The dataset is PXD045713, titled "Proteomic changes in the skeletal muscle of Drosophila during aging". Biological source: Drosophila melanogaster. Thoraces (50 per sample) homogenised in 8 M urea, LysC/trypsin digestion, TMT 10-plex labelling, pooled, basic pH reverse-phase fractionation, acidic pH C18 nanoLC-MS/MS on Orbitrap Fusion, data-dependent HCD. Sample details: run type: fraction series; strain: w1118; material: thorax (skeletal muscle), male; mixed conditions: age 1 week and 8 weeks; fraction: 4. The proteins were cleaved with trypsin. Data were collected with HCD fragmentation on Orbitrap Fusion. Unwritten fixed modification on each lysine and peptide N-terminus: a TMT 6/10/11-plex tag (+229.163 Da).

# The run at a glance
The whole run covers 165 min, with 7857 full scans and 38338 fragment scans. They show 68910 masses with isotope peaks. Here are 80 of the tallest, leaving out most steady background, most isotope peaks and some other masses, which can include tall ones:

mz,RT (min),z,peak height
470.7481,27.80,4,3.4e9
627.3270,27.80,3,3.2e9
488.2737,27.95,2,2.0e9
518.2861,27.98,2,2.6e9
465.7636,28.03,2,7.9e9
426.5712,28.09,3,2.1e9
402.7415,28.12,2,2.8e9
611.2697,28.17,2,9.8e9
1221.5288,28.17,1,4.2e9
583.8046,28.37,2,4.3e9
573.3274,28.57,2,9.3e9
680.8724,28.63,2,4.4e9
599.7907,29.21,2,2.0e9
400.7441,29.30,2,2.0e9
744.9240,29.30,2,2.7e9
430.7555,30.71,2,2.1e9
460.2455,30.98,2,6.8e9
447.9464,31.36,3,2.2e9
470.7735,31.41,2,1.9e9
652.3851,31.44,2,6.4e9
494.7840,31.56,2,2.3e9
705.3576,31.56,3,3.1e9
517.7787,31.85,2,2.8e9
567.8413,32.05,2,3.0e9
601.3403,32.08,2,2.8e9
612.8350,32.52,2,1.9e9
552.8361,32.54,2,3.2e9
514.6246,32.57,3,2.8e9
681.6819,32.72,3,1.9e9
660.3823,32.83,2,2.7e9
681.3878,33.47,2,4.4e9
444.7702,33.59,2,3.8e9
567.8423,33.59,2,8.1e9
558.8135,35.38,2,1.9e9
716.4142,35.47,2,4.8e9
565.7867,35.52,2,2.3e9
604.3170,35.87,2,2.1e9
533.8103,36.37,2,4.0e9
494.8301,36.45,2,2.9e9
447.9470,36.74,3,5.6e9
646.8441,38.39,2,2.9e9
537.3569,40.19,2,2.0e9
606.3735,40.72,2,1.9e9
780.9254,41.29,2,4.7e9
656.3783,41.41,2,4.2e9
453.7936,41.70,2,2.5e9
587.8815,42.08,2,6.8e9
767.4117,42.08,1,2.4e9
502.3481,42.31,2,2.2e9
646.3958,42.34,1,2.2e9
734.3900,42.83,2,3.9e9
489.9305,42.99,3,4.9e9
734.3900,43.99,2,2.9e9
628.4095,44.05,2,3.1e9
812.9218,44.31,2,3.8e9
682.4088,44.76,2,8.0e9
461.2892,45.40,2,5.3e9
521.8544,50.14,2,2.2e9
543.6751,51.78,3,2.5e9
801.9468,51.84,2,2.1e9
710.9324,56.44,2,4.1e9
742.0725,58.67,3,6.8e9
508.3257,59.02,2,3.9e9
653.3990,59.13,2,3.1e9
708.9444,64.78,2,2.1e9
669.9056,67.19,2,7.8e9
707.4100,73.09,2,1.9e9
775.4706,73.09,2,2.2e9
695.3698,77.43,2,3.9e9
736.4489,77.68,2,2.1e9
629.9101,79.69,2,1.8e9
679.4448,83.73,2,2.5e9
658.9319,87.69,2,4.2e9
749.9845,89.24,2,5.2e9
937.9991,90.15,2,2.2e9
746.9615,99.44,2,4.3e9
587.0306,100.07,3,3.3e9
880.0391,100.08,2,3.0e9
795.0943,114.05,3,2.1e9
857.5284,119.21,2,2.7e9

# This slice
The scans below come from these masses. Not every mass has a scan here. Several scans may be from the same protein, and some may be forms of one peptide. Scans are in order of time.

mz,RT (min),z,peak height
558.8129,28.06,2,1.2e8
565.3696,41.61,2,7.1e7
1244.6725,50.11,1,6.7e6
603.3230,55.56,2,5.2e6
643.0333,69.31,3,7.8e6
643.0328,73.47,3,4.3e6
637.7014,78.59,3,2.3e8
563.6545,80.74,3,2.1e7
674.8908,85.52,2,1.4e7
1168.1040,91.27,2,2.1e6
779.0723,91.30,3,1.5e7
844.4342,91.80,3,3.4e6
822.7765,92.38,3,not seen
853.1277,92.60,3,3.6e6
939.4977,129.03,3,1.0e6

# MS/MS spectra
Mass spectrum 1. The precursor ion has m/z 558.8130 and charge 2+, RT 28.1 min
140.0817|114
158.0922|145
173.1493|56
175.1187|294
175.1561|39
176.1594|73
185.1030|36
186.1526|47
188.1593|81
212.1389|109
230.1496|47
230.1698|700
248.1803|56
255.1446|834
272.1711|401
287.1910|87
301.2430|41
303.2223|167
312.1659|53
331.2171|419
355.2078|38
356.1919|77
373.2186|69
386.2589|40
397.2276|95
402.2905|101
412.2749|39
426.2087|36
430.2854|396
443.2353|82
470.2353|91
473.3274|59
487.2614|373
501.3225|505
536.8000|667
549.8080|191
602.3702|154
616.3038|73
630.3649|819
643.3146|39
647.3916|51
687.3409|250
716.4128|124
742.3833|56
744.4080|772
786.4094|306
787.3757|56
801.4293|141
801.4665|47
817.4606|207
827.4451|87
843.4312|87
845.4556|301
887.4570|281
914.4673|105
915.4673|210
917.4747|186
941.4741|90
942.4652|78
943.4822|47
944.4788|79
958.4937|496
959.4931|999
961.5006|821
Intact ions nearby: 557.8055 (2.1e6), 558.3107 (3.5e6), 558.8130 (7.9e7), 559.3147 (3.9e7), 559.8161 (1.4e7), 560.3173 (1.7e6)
Marked peaks: y(1) 175.1187, y(2) 272.1711, y(3) 373.2186, y(4) 487.2614, y(5) 616.3038, y(6) 687.3409, y(7) 786.4094, b(1) 331.2171, b(2) 430.2854, b(3) 501.3225, b(4) 630.3649, b(5) 744.4080, b(6) 845.4556, y(1)-NH3 158.0922, y(2)-NH3 255.1446, y(3)-H2O 355.2078, y(3)-NH3 356.1919, y(4)-NH3 470.2353, b(2)-H2O 412.2749, b(6)-H2O 827.4451, a(1) 303.2223, a(2) 402.2905, a(3) 473.3274, a(4) 602.3702, a(5) 716.4128, a(6) 817.4606, parent-H2O^2 549.8080, intact tag 230.1698
Assignment: TVAENTPR 99%
Protein: Cortactin (Cortactin, O96046)

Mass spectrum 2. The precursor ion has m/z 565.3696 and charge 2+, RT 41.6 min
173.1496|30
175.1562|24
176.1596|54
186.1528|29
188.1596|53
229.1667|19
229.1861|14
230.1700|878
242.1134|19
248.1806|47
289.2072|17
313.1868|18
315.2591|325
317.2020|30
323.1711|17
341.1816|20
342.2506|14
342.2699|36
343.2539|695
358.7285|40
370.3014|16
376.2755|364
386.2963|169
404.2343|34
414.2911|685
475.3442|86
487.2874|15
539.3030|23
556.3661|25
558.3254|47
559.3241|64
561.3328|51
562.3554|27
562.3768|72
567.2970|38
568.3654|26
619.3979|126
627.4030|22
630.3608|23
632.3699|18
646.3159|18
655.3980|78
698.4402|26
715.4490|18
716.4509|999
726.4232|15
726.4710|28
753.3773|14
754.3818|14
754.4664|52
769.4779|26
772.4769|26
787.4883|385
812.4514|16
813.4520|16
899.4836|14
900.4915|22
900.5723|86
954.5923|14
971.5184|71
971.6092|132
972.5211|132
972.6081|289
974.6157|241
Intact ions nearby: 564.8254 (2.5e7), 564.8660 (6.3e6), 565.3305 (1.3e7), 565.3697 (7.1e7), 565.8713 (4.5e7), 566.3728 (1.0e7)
Marked peaks: y(1) 376.2755, y(2) 475.3442, y(3) 562.3768, y(4) 619.3979, y(5) 716.4509, y(5)^2 358.7285, y(6) 787.4883, b(1) 343.2539, b(2) 414.2911, b(4) 568.3654, b(5) 655.3980, b(6) 754.4664, y(5)-H2O 698.4402, y(6)-H2O 769.4779, a(1) 315.2591, a(2) 386.2963, a(5) 627.4030, a(6) 726.4710, parent-H2O^2 556.3661, internal PGS 242.1134, internal PGSV 341.1816, intact tag 230.1700
Assignment: LAPGSVK 99%
Protein: GH21596p (Dmel\CG5023, Q9I7J0)

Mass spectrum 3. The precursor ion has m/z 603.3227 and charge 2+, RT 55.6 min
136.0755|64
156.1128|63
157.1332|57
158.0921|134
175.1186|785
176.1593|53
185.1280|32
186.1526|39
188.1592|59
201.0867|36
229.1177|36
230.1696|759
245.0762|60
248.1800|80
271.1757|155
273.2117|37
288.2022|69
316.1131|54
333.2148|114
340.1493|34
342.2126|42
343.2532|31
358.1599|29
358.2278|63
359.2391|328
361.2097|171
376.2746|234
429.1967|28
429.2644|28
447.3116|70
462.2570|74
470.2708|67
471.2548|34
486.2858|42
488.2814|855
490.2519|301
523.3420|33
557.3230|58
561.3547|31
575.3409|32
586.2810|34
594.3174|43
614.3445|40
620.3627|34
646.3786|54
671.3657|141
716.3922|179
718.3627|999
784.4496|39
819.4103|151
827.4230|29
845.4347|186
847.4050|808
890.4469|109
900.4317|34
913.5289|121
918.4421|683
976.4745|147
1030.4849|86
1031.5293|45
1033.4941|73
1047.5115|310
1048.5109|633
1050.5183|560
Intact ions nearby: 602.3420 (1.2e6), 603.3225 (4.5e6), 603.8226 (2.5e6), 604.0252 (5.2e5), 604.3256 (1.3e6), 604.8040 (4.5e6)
Marked peaks: y(1) 175.1186, y(2) 288.2022, y(3) 359.2391, y(4) 488.2814, y(6) 716.3922, y(7) 845.4347, b(1) 361.2097, b(2) 490.2519, b(4) 718.3627, b(5) 847.4050, b(6) 918.4421, b(7) 1031.5293, y(1)-NH3 158.0921, y(2)-NH3 271.1757, y(3)-NH3 342.2126, y(4)-H2O 470.2708, y(4)-NH3 471.2548, y(5)-NH3 586.2810, y(7)-H2O 827.4230, b(6)-H2O 900.4317, a(1) 333.2148, a(2) 462.2570, a(3) 575.3409, a(5) 819.4103, a(6) 890.4469, parent-H2O^2 594.3174, internal AI-CO 157.1332, internal AI 185.1280, internal EA 201.0867, internal LD 229.1177, internal DE 245.0762, internal DEA 316.1131, internal ELD-H2O 340.1493, internal ELD 358.1599, internal LDEA 429.1967, intact tag 230.1696
Assignment: MELDEAIR 90%
Protein: Atypical protein kinase C (aPKC, A1Z9X0)

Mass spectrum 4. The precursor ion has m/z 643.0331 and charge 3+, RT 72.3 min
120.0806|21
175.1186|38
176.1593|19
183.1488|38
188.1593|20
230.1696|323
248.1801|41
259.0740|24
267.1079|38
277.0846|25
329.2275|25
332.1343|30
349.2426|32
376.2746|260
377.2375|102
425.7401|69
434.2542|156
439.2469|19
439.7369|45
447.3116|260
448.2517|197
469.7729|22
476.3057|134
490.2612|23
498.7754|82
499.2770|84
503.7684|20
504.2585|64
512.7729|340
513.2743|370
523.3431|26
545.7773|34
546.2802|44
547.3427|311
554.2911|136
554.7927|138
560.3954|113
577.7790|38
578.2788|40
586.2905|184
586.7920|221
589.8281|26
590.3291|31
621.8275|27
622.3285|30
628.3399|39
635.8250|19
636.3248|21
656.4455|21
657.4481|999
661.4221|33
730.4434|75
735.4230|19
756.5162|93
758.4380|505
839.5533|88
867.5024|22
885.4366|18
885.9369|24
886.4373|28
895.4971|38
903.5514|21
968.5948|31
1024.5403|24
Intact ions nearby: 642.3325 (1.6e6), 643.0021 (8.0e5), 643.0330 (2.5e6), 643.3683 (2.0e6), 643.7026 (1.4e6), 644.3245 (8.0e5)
Marked peaks: y(1) 376.2746, y(2) 447.3116, y(3) 560.3954, y(4) 657.4481, y(4)^2 329.2275, y(5) 756.5162, y(6) 903.5514, b(1) 377.2375, b(2) 476.3057, b(3) 547.3427, b(5) 758.4380, b(6) 895.4971, b(6)^2 448.2517, b(7) 1024.5403, b(7)^2 512.7729, b(8)^2 586.2905, b(9)^2 635.8250, y(6)-CH4SO 839.5533, y(7)-CH4SO 968.5948, b(6)-H2O^2 439.2469, b(6)-NH3^2 439.7369, b(7)-H2O^2 503.7684, b(7)-NH3^2 504.2585, b(8)-NH3^2 577.7790, a(1) 349.2426, a(5) 730.4434, a(6) 867.5024, internal EM(+15.99)-H2O 259.0740, internal HE 267.1079, internal EM(+15.99) 277.0846, immonium F 120.0806, intact tag 230.1696, b(7)^2 iso1 513.2743, b(8)-NH3^2 iso1 578.2788, b(8)^2 iso1 586.7920, b(9)^2 iso1 636.3248
Assignment: FVAPNHEM(+15.99)VPLAK 99%
Protein: Enoyl-[acyl-carrier-protein] reductase, mitochondrial (Mecr, Q9V6U9)

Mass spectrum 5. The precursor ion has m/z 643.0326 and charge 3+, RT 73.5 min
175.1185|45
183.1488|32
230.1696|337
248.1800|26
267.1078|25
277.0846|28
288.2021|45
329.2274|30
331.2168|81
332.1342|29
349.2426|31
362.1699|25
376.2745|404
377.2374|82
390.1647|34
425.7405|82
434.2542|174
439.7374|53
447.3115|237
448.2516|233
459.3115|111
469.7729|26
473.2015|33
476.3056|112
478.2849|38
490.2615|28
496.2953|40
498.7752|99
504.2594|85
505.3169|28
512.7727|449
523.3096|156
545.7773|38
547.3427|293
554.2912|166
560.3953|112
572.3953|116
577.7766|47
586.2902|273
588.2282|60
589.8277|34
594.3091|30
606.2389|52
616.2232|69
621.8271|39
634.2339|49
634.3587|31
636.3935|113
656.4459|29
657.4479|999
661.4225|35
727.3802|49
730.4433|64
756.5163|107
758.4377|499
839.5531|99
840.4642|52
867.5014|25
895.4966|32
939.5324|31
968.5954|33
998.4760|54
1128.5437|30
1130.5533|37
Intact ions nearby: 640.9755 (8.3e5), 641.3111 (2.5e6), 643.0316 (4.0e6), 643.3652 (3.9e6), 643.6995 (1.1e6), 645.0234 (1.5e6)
The same precursor as scan 4. Recurring here: that scan's b(7)^2, b(8)^2, y(1), y(2), y(3), y(4), y(4)^2 and y(5).
Marked peaks: y(1) 376.2745, y(2) 447.3115, y(3) 560.3953, y(4) 657.4479, y(4)^2 329.2274, y(5) 756.5163, b(1) 377.2374, b(2) 476.3056, b(3) 547.3427, b(5) 758.4377, b(6) 895.4966, b(6)^2 448.2516, b(7)^2 512.7727, b(8)^2 586.2902, y(6)-CH4SO 839.5531, y(7)-CH4SO 968.5954, b(6)-NH3^2 439.7374, b(7)-NH3^2 504.2594, b(8)-NH3^2 577.7766, a(1) 349.2426, a(5) 730.4433, a(6) 867.5014, internal HE 267.1078, internal EM(+15.99) 277.0846, internal EM(+15.99)VP 473.2015, intact tag 230.1696
Assignment: FVAPNHEM(+15.99)VPLAK 99%
Protein: Enoyl-[acyl-carrier-protein] reductase, mitochondrial (Mecr, Q9V6U9)

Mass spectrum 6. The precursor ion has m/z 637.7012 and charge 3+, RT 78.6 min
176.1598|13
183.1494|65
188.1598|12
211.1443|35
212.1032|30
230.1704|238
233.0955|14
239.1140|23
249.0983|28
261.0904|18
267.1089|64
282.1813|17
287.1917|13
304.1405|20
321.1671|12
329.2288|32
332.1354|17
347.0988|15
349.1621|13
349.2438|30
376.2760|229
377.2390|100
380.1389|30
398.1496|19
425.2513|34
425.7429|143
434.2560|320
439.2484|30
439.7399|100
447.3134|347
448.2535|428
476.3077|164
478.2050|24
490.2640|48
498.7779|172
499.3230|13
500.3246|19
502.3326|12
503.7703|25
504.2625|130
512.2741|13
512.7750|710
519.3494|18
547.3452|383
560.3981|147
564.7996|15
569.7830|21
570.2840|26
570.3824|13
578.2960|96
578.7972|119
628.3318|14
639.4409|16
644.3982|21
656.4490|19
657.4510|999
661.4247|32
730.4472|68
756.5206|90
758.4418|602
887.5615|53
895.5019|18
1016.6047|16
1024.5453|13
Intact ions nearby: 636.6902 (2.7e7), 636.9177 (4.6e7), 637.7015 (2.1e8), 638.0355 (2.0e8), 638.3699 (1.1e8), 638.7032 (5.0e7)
Against scan 5, the neutral mass is about 15.99 Da lighter. Shared peaks include that scan's b(6)^2, b(7)^2, y(1), y(2), y(3), y(4), y(4)^2 and y(5). Moved by the same mass, divided by the ion's charge: scan 5's b(8)^2 to 578.2960.
Marked peaks: y(1) 376.2760, y(2) 447.3134, y(3) 560.3981, y(4) 657.4510, y(4)^2 329.2288, y(5) 756.5206, y(6) 887.5615, y(7) 1016.6047, b(1) 377.2390, b(2) 476.3077, b(3) 547.3452, b(4) 644.3982, b(5) 758.4418, b(6) 895.5019, b(6)^2 448.2535, b(7) 1024.5453, b(7)^2 512.7750, b(8)^2 578.2960, y(4)-H2O 639.4409, b(6)-H2O^2 439.2484, b(6)-NH3^2 439.7399, b(7)-H2O^2 503.7703, b(7)-NH3^2 504.2625, b(8)-NH3^2 569.7830, a(1) 349.2438, a(3) 519.3494, a(5) 730.4472, internal PL-CO 183.1494, internal PL 211.1443, internal PN 212.1032, internal EM-CO 233.0955, internal HE-CO 239.1140, internal HE-H2O 249.0983, internal EM 261.0904, internal HE 267.1089, internal PLA 282.1813, internal PNH 349.1621, internal HEM-H2O 380.1389, internal HEM 398.1496, internal PNHE 478.2050, intact tag 230.1704, b(8)-NH3^2 iso1 570.2840, b(8)^2 iso1 578.7972
Assignment: FVAPNHEMVPLAK 99%
Protein: Enoyl-[acyl-carrier-protein] reductase, mitochondrial (Mecr, Q9V6U9)

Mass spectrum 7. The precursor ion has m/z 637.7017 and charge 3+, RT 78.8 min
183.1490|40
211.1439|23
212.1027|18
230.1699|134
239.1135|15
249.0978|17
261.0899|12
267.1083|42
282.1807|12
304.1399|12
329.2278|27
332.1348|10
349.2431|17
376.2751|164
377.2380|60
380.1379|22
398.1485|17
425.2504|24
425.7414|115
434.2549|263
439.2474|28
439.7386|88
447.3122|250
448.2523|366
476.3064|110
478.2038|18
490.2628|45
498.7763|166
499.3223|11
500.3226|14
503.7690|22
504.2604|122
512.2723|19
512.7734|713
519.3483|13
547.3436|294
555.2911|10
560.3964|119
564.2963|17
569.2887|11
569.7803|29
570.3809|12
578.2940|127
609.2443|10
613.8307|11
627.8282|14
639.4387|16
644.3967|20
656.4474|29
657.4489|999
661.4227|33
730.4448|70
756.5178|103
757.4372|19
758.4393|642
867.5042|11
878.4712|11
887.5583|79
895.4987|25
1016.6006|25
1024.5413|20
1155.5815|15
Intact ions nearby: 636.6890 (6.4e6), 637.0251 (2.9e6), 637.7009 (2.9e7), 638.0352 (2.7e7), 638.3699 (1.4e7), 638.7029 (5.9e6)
Same precursor as scan 6 and at about the same time. Recurring here: scan 6's y(1), y(2), y(3), y(4), y(4)^2, y(5), y(6) and y(7).
Marked peaks: y(1) 376.2751, y(2) 447.3122, y(3) 560.3964, y(4) 657.4489, y(4)^2 329.2278, y(5) 756.5178, y(6) 887.5583, y(7) 1016.6006, b(1) 377.2380, b(2) 476.3064, b(3) 547.3436, b(4) 644.3967, b(5) 758.4393, b(6) 895.4987, b(6)^2 448.2523, b(7) 1024.5413, b(7)^2 512.7734, b(8) 1155.5815, b(8)^2 578.2940, b(9)^2 627.8282, y(4)-H2O 639.4387, b(6)-NH3 878.4712, b(6)-H2O^2 439.2474, b(6)-NH3^2 439.7386, b(7)-H2O^2 503.7690, b(7)-NH3^2 504.2604, b(8)-H2O^2 569.2887, b(8)-NH3^2 569.7803, a(1) 349.2431, a(3) 519.3483, a(5) 730.4448, a(6) 867.5042, internal PL-CO 183.1490, internal PL 211.1439, internal PN 212.1027, internal HE-CO 239.1135, internal HE-H2O 249.0978, internal EM 261.0899, internal HE 267.1083, internal PLA 282.1807, internal HEM-H2O 380.1379, internal HEM 398.1485, internal PNHE 478.2038, internal PNHEM 609.2443, intact tag 230.1699
Assignment: FVAPNHEMVPLAK 99%
Protein: Enoyl-[acyl-carrier-protein] reductase, mitochondrial (Mecr, Q9V6U9)

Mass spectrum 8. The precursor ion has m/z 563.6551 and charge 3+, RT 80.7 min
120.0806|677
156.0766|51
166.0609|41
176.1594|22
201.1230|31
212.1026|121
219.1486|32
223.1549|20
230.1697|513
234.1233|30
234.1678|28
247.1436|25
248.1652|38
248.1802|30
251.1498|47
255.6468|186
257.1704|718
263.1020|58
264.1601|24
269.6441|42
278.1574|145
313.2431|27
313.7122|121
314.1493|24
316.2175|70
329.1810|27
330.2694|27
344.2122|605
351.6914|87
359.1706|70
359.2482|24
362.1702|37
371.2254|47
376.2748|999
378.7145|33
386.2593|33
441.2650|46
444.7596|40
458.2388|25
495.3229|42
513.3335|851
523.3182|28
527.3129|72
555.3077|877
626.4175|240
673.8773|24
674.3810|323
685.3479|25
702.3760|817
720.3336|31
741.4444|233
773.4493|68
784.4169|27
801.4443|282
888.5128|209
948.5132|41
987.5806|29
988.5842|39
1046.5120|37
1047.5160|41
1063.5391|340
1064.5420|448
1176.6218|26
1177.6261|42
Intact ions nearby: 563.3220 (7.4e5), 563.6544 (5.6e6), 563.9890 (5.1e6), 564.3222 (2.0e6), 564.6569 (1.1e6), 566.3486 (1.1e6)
Marked peaks: y(1) 376.2748, y(2) 513.3335, y(2)^2 257.1704, y(3) 626.4175, y(3)^2 313.7122, y(4) 741.4444, y(4)^2 371.2254, y(5) 888.5128, y(5)^2 444.7596, y(6) 987.5806, b(1) 344.2122, b(2) 441.2650, b(3) 555.3077, b(4) 702.3760, b(5) 801.4443, b(6) 948.5132, b(7) 1063.5391, b(8) 1176.6218, y(1)-NH3 359.2482, y(2)-H2O 495.3229, b(4)-NH3 685.3479, b(5)-NH3 784.4169, b(7)-NH3 1046.5120, a(1) 316.2175, a(3) 527.3129, a(4) 674.3810, a(5) 773.4493, internal PN 212.1026, internal FV-CO 219.1486, internal IH-CO 223.1549, internal FV 247.1436, internal IH 251.1498, internal FD 263.1020, internal PNF 359.1706, internal VFD 362.1702, internal PNFV 458.2388, internal PNFVFD 720.3336, immonium F 120.0806, intact tag 230.1697, b(7)-NH3 iso1 1047.5160, b(7) iso1 1064.5420
Assignment: NPNFVFDIHK 99%
Protein: Plexin A, isoform A (PlexA, Q9V491)

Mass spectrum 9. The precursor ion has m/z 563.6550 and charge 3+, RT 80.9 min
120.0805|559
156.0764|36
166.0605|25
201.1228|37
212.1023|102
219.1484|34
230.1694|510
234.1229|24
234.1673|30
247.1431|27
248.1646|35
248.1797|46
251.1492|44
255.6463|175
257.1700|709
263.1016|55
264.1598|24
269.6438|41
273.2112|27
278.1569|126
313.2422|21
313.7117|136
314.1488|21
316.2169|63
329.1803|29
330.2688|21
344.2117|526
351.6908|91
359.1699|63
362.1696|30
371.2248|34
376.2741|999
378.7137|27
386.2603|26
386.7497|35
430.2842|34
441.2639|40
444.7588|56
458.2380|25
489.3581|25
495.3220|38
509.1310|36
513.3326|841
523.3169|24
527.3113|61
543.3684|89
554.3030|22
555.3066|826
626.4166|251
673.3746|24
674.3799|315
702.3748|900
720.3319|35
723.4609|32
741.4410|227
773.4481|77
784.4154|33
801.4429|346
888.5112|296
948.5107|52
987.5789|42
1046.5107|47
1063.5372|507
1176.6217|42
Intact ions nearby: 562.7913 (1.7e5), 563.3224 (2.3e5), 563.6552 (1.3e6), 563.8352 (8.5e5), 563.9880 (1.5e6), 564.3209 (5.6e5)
The same precursor as scan 8 and at about the same time. Shared peaks include that scan's y(2)^2, y(3), y(3)^2, y(4), y(4)^2, y(5), y(5)^2 and y(6).
Marked peaks: y(1) 376.2741, y(2) 513.3326, y(2)^2 257.1700, y(3) 626.4166, y(3)^2 313.7117, y(4) 741.4410, y(4)^2 371.2248, y(5) 888.5112, y(5)^2 444.7588, y(6) 987.5789, y(9)^2 673.3746, b(1) 344.2117, b(2) 441.2639, b(3) 555.3066, b(4) 702.3748, b(5) 801.4429, b(6) 948.5107, b(7) 1063.5372, b(8) 1176.6217, y(2)-H2O 495.3220, b(5)-NH3 784.4154, b(7)-NH3 1046.5107, a(1) 316.2169, a(3) 527.3113, a(4) 674.3799, a(5) 773.4481, internal PN 212.1023, internal FV-CO 219.1484, internal FV 247.1431, internal IH 251.1492, internal FD 263.1016, internal PNF 359.1699, internal VFD 362.1696, internal PNFV 458.2380, internal PNFVFD 720.3319, immonium F 120.0805, intact tag 230.1694
Assignment: NPNFVFDIHK 99%
Protein: Plexin A, isoform A (PlexA, Q9V491)

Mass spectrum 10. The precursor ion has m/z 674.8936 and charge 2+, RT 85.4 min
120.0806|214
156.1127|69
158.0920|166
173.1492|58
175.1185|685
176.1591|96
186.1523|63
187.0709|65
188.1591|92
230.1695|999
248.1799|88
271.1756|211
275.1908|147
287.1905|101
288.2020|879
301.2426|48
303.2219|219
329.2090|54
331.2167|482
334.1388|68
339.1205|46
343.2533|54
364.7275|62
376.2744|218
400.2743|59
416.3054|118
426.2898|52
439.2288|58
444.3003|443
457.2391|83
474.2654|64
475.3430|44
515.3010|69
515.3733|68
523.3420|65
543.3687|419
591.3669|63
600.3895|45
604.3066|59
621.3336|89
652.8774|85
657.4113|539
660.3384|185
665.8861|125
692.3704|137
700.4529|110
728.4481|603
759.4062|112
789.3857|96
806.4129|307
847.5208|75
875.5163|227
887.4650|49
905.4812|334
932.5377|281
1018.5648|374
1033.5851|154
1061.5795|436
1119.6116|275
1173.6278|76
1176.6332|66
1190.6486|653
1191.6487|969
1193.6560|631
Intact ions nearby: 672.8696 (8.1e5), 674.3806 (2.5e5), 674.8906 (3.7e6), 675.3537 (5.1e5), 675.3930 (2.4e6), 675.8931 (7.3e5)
Marked peaks: y(1) 175.1185, y(2) 288.2020, y(4) 474.2654, y(5) 621.3336, y(6) 692.3704, y(7) 806.4129, y(8) 905.4812, y(9) 1018.5648, b(1) 331.2167, b(2) 444.3003, b(3) 543.3687, b(4) 657.4113, b(5) 728.4481, b(6) 875.5163, b(7) 932.5377, b(8) 1061.5795, y(1)-NH3 158.0920, y(2)-NH3 271.1756, y(4)-NH3 457.2391, y(5)-NH3 604.3066, y(7)-NH3 789.3857, y(8)-H2O 887.4650, b(2)-H2O 426.2898, a(1) 303.2219, a(2) 416.3054, a(3) 515.3733, a(5) 700.4529, a(6) 847.5208, a(8) 1033.5851, parent-H2O^2 665.8861, internal GE 187.0709, internal FGE 334.1388, immonium F 120.0806, intact tag 230.1695
Assignment: TLVNAFGELR 99%
Protein: von Willebrand factor A domain-containing protein 8 (c12.2, M9PHH0)

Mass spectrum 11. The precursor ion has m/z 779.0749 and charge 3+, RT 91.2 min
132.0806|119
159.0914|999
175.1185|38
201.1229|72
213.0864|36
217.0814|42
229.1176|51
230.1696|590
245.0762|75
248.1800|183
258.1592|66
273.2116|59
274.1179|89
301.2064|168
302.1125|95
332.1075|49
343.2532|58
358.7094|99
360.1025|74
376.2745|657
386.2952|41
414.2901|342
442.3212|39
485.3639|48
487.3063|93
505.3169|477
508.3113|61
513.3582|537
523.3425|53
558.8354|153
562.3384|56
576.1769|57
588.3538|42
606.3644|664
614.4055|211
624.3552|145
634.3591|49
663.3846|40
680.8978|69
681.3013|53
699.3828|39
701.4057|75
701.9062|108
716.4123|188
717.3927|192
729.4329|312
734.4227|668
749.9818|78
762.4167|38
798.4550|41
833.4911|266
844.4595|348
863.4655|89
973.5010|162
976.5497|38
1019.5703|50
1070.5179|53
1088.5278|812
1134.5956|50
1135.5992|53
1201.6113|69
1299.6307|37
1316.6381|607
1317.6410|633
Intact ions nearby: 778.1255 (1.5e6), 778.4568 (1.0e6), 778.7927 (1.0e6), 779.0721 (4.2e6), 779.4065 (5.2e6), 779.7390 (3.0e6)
Marked peaks: y(1) 376.2745, y(2) 505.3169, y(3) 606.3644, y(4) 734.4227, y(5) 833.4911, y(6) 1019.5703, y(7) 1134.5956, b(1) 301.2064, b(2) 414.2901, b(3) 513.3582, b(4) 614.4055, b(5) 729.4329, b(6) 844.4595, b(7) 973.5010, b(8) 1088.5278, b(9) 1201.6113, b(10) 1316.6381, y(2)-H2O 487.3063, y(3)-H2O 588.3538, y(4)-H2O 716.4123, y(4)-NH3 717.3927, y(4)-H2O^2 358.7094, b(8)-H2O 1070.5179, a(1) 273.2116, a(2) 386.2952, a(3) 485.3639, internal VT 201.1229, internal TD 217.0814, internal DI 229.1176, internal DE 245.0762, internal DW-CO 274.1179, internal DW 302.1125, internal TDD 332.1075, internal DDE 360.1025, immonium W 159.0914, intact tag 230.1696, y(7) iso1 1135.5992, b(10) iso1 1317.6410
Assignment: ALVTDDEDIDWVQTEK 99%
Protein: Atypical protein kinase C (aPKC, A1Z9X0)

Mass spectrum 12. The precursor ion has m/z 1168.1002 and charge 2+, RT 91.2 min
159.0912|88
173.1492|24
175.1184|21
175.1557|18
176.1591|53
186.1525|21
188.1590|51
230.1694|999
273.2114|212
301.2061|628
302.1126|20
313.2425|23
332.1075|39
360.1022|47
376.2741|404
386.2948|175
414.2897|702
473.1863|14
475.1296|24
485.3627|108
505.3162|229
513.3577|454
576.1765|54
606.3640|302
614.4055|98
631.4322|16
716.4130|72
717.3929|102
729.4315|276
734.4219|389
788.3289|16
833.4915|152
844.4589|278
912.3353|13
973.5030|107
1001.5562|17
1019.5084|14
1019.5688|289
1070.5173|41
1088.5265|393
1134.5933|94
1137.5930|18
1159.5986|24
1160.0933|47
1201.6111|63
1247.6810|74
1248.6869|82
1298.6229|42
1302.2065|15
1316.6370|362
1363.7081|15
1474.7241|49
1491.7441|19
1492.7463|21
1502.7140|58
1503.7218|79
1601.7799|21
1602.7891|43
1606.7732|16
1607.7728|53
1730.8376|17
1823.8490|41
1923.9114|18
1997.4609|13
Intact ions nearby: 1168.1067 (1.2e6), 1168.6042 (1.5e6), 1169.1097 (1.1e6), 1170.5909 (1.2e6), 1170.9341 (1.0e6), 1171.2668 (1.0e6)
Same neutral mass as scan 11, at another charge and at about the same time. The peaks in common include scan 11's b(10), y(1), y(2), y(3), y(4), y(5), y(6) and y(7).
Marked peaks: y(1) 376.2741, y(2) 505.3162, y(3) 606.3640, y(4) 734.4219, y(5) 833.4915, y(6) 1019.5688, y(7) 1134.5933, y(8) 1247.6810, y(10) 1491.7441, y(11) 1606.7732, b(1) 301.2061, b(2) 414.2897, b(3) 513.3577, b(4) 614.4055, b(5) 729.4315, b(6) 844.4589, b(7) 973.5030, b(8) 1088.5265, b(9) 1201.6111, b(10) 1316.6370, b(11) 1502.7140, b(12) 1601.7799, y(4)-H2O 716.4130, y(4)-NH3 717.3929, y(6)-H2O 1001.5562, y(10)-NH3 1474.7241, b(8)-H2O 1070.5173, b(10)-H2O 1298.6229, a(1) 273.2114, a(2) 386.2948, a(3) 485.3627, parent-NH3^2 1159.5986, internal DW 302.1126, internal TDD 332.1075, internal DDE 360.1022, internal DEDI 473.1863, internal DDED 475.1296, immonium W 159.0912, intact tag 230.1694, parent-NH3^2 iso1 1160.0933, y(8) iso1 1248.6869, y(10) iso1 1492.7463, b(11) iso1 1503.7218
Assignment: ALVTDDEDIDWVQTEK 99%
Protein: Atypical protein kinase C (aPKC, A1Z9X0)

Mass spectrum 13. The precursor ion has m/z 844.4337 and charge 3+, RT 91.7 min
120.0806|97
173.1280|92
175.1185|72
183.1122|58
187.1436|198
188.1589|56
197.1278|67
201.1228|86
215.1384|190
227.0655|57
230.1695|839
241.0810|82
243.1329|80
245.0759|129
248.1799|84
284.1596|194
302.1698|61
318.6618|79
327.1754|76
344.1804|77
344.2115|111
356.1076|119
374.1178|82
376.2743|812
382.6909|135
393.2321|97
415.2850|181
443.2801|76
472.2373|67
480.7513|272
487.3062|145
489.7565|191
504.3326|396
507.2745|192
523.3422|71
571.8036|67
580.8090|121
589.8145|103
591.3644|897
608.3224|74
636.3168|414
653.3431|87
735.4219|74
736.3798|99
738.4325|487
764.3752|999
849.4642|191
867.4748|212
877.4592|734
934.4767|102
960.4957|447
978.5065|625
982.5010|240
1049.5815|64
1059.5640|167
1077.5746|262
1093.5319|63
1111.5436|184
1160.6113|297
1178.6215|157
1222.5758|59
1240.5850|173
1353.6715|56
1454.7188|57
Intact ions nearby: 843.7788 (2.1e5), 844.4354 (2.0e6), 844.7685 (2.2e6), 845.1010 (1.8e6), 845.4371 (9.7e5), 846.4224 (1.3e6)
Marked peaks: y(1) 376.2743, y(2) 504.3326, y(3) 591.3644, y(4) 738.4325, y(5) 867.4748, y(6) 982.5010, y(7) 1111.5436, y(8) 1240.5850, y(9) 1353.6715, y(10) 1454.7188, b(1) 393.2321, b(2) 507.2745, b(3) 636.3168, b(4) 764.3752, b(5) 877.4592, b(6) 978.5065, b(7) 1077.5746, b(8) 1178.6215, y(2)-NH3 487.3062, y(5)-H2O 849.4642, y(7)-H2O 1093.5319, y(8)-H2O 1222.5758, b(6)-H2O 960.4957, b(7)-H2O 1059.5640, b(8)-H2O 1160.6113, a(3) 608.3224, a(4) 736.3798, a(7) 1049.5815, internal TV-CO 173.1280, internal TV-H2O 183.1122, internal LT-CO 187.1436, internal LT-H2O 197.1278, internal TV 201.1228, internal LT 215.1384, internal ED-H2O 227.0655, internal LE 243.1329, internal ED 245.0759, internal TVT-H2O 284.1596, internal TVT 302.1698, internal TLE 344.1804, internal EED-H2O 356.1076, internal EED 374.1178, internal EQLT 472.2373, immonium F 120.0806, intact tag 230.1695
Assignment: YNEQLTVTLEEDEFSQK 99%
Protein: Plexin A, isoform A (PlexA, Q9V491)

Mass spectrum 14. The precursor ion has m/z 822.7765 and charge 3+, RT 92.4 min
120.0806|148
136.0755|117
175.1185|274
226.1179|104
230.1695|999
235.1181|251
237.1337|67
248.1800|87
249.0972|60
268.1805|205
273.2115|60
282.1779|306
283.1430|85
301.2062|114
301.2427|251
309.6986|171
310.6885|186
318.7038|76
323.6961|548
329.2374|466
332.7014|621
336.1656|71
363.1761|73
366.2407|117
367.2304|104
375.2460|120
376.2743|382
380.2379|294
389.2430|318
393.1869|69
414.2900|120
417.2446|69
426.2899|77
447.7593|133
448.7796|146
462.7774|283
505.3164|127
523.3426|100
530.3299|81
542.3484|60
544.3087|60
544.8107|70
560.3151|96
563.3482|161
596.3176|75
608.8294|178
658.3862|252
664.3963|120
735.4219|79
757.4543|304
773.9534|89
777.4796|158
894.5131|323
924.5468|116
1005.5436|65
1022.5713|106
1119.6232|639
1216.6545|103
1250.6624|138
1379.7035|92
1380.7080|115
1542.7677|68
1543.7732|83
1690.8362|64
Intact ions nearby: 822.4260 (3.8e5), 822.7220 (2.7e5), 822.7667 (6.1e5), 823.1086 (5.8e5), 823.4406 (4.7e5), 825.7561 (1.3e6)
Marked peaks: y(1) 175.1185, y(3) 417.2446, y(4) 530.3299, y(5) 658.3862, y(6) 757.4543, y(7) 894.5131, y(7)^2 447.7593, y(8) 1022.5713, y(9) 1119.6232, y(9)^2 560.3151, y(10) 1250.6624, y(11) 1379.7035, y(12) 1542.7677, b(1) 329.2374, b(2) 426.2899, b(3) 563.3482, b(3)^2 282.1779, b(4) 664.3963, b(4)^2 332.7014, b(5) 777.4796, b(5)^2 389.2430, b(6) 924.5468, b(6)^2 462.7774, b(7)^2 544.3087, b(8) 1216.6545, b(8)^2 608.8294, y(8)-NH3 1005.5436, b(4)-H2O^2 323.6961, b(5)-H2O^2 380.2379, a(1) 301.2427, internal PQ 226.1179, internal PH 235.1181, internal HV 237.1337, internal PHT 336.1656, internal PQH 363.1761, internal PHTLF 596.3176, immonium F 120.0806, immonium Y 136.0755, intact tag 230.1695, b(7)^2 iso1 544.8107, y(11) iso1 1380.7080, y(12) iso1 1543.7732
Assignment: VPHTLFYEMPQHVQLLER 99%
Protein: von Willebrand factor A domain-containing protein 8 (c12.2, M9PHH0)

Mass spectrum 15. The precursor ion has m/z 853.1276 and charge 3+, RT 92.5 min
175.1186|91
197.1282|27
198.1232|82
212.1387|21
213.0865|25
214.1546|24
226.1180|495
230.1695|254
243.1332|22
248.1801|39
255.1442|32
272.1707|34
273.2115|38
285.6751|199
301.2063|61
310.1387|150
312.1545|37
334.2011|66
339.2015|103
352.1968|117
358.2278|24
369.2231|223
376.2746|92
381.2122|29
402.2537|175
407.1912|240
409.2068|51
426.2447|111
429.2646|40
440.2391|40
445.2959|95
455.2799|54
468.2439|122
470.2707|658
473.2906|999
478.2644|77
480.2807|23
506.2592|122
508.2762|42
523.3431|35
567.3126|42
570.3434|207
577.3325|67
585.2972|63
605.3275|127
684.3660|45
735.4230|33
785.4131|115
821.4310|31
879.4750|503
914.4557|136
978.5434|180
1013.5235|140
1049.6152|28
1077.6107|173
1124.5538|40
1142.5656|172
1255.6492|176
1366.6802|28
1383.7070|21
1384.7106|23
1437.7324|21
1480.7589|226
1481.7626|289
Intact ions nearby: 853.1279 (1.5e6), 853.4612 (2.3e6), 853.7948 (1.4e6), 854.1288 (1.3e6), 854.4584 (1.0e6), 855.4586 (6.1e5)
Marked peaks: y(1) 175.1186, y(2) 272.1707, y(3) 369.2231, y(4) 470.2707, y(5) 585.2972, y(6) 684.3660, y(7) 785.4131, y(8) 914.4557, y(9) 1013.5235, y(10) 1142.5656, y(11) 1255.6492, y(12) 1383.7070, y(13) 1480.7589, b(1) 301.2063, b(2) 402.2537, b(3) 473.2906, b(4) 570.3434, b(7) 879.4750, b(8) 978.5434, b(9) 1077.6107, y(2)-NH3 255.1442, y(3)-NH3 352.1968, y(10)-H2O 1124.5538, y(12)-NH3 1366.6802, b(3)-H2O 455.2799, a(1) 273.2115, a(3) 445.2959, a(9) 1049.6152, internal VP 197.1282, internal PQ-CO 198.1232, internal PD 213.0865, internal PQ 226.1180, internal IE 243.1332, internal PPD 310.1387, internal PDV 312.1545, internal PQI 339.2015, internal PPPD 407.1912, internal PPDV 409.2068, internal PQIE 468.2439, internal PPPDV 506.2592, internal PPDVV 508.2762, internal PQIEV 567.3126, internal PPPDVV 605.3275, intact tag 230.1695, y(12) iso1 1384.7106, y(13) iso1 1481.7626
Assignment: ATAPPPDVVPQIEVETVDTPPR 99%
Protein: Cortactin (Cortactin, O96046)

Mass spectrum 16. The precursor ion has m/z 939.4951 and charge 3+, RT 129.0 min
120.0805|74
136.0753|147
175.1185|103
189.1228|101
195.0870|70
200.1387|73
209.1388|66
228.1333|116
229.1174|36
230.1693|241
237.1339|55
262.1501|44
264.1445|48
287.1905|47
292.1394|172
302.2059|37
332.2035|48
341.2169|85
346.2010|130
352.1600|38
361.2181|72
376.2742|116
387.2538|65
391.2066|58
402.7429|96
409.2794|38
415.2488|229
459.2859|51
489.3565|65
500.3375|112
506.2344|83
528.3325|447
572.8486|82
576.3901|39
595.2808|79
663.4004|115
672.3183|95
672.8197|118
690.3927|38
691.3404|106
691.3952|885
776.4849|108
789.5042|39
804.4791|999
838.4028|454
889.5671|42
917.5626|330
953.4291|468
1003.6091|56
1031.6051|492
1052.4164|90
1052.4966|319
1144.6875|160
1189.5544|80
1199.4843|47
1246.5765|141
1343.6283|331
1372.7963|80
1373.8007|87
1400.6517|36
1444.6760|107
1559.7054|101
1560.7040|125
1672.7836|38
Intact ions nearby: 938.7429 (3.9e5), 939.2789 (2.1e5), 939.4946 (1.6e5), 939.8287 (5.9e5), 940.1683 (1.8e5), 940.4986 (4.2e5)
Marked peaks: y(1) 175.1185, y(2) 262.1501, y(3) 361.2181, y(6) 691.3404, y(7) 838.4028, y(8) 953.4291, y(9) 1052.4966, y(10) 1189.5544, y(10)^2 595.2808, y(11) 1246.5765, y(12) 1343.6283, y(12)^2 672.3183, y(13) 1444.6760, y(14) 1559.7054, y(15) 1672.7836, b(1) 287.1905, b(2) 415.2488, b(3) 528.3325, b(4) 691.3952, b(5) 804.4791, b(6) 917.5626, b(7) 1031.6051, b(8) 1144.6875, b(10) 1372.7963, a(2) 387.2538, a(3) 500.3375, a(4) 663.4004, a(5) 776.4849, a(6) 889.5671, a(7) 1003.6091, internal GH 195.0870, internal LN-CO 200.1387, internal HV-CO 209.1388, internal LN 228.1333, internal ID 229.1174, internal HV 237.1339, internal PGH 292.1394, internal LLN 341.2169, internal HVD 352.1600, internal PGHV 391.2066, internal PGHVD 506.2344, immonium F 120.0805, immonium Y 136.0753, intact tag 230.1693, y(12)^2 iso1 672.8197, b(10) iso1 1373.8007, y(14) iso1 1560.7040
Assignment: GQLYLLNLIDTPGHVDFSNEVSR 99%
Protein: Translation factor waclaw, mitochondrial (waw, Q9VRH6)

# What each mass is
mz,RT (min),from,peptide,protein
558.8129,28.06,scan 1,TVAENTPR,Cortactin
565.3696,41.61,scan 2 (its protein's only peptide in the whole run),LAPGSVK,GH21596p (Q9I7J0) (rests on one peptide)
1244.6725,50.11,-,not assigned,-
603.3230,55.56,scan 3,MELDEAIR,aPKC
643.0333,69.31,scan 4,FVAPNHEM(+15.99)VPLAK,Mecr
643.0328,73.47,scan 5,FVAPNHEM(+15.99)VPLAK,Mecr
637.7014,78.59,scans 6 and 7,FVAPNHEMVPLAK,Mecr
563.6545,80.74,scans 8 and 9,NPNFVFDIHK,PlexA
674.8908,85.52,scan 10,TLVNAFGELR,c12.2
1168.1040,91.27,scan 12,ALVTDDEDIDWVQTEK,aPKC
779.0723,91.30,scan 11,ALVTDDEDIDWVQTEK,aPKC
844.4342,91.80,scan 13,YNEQLTVTLEEDEFSQK,PlexA
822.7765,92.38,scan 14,VPHTLFYEMPQHVQLLER,c12.2
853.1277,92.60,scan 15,ATAPPPDVVPQIEVETVDTPPR,Cortactin
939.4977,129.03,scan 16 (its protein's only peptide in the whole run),GQLYLLNLIDTPGHVDFSNEVSR,waw (rests on one peptide)

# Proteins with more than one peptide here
- Scans 1 and 15: 2 peptides of Cortactin (Cortactin, O96046). These scans cover residues 284-291 and 386-407 of its 559 residues.
- Scans 3, 11 and 12: 2 peptides of Atypical protein kinase C (aPKC, A1Z9X0). These scans cover residues 89-96 and 298-313 of its 606 residues.
- Scans 8, 9 and 13: 2 peptides of Plexin A, isoform A (PlexA, Q9V491). These scans cover residues 1806-1815 and 1912-1928 of its 1945 residues.
- Scans 10 and 14: 2 peptides of von Willebrand factor A domain-containing protein 8 (c12.2, M9PHH0). These scans cover residues 743-760 and 947-956 of its 1403 residues.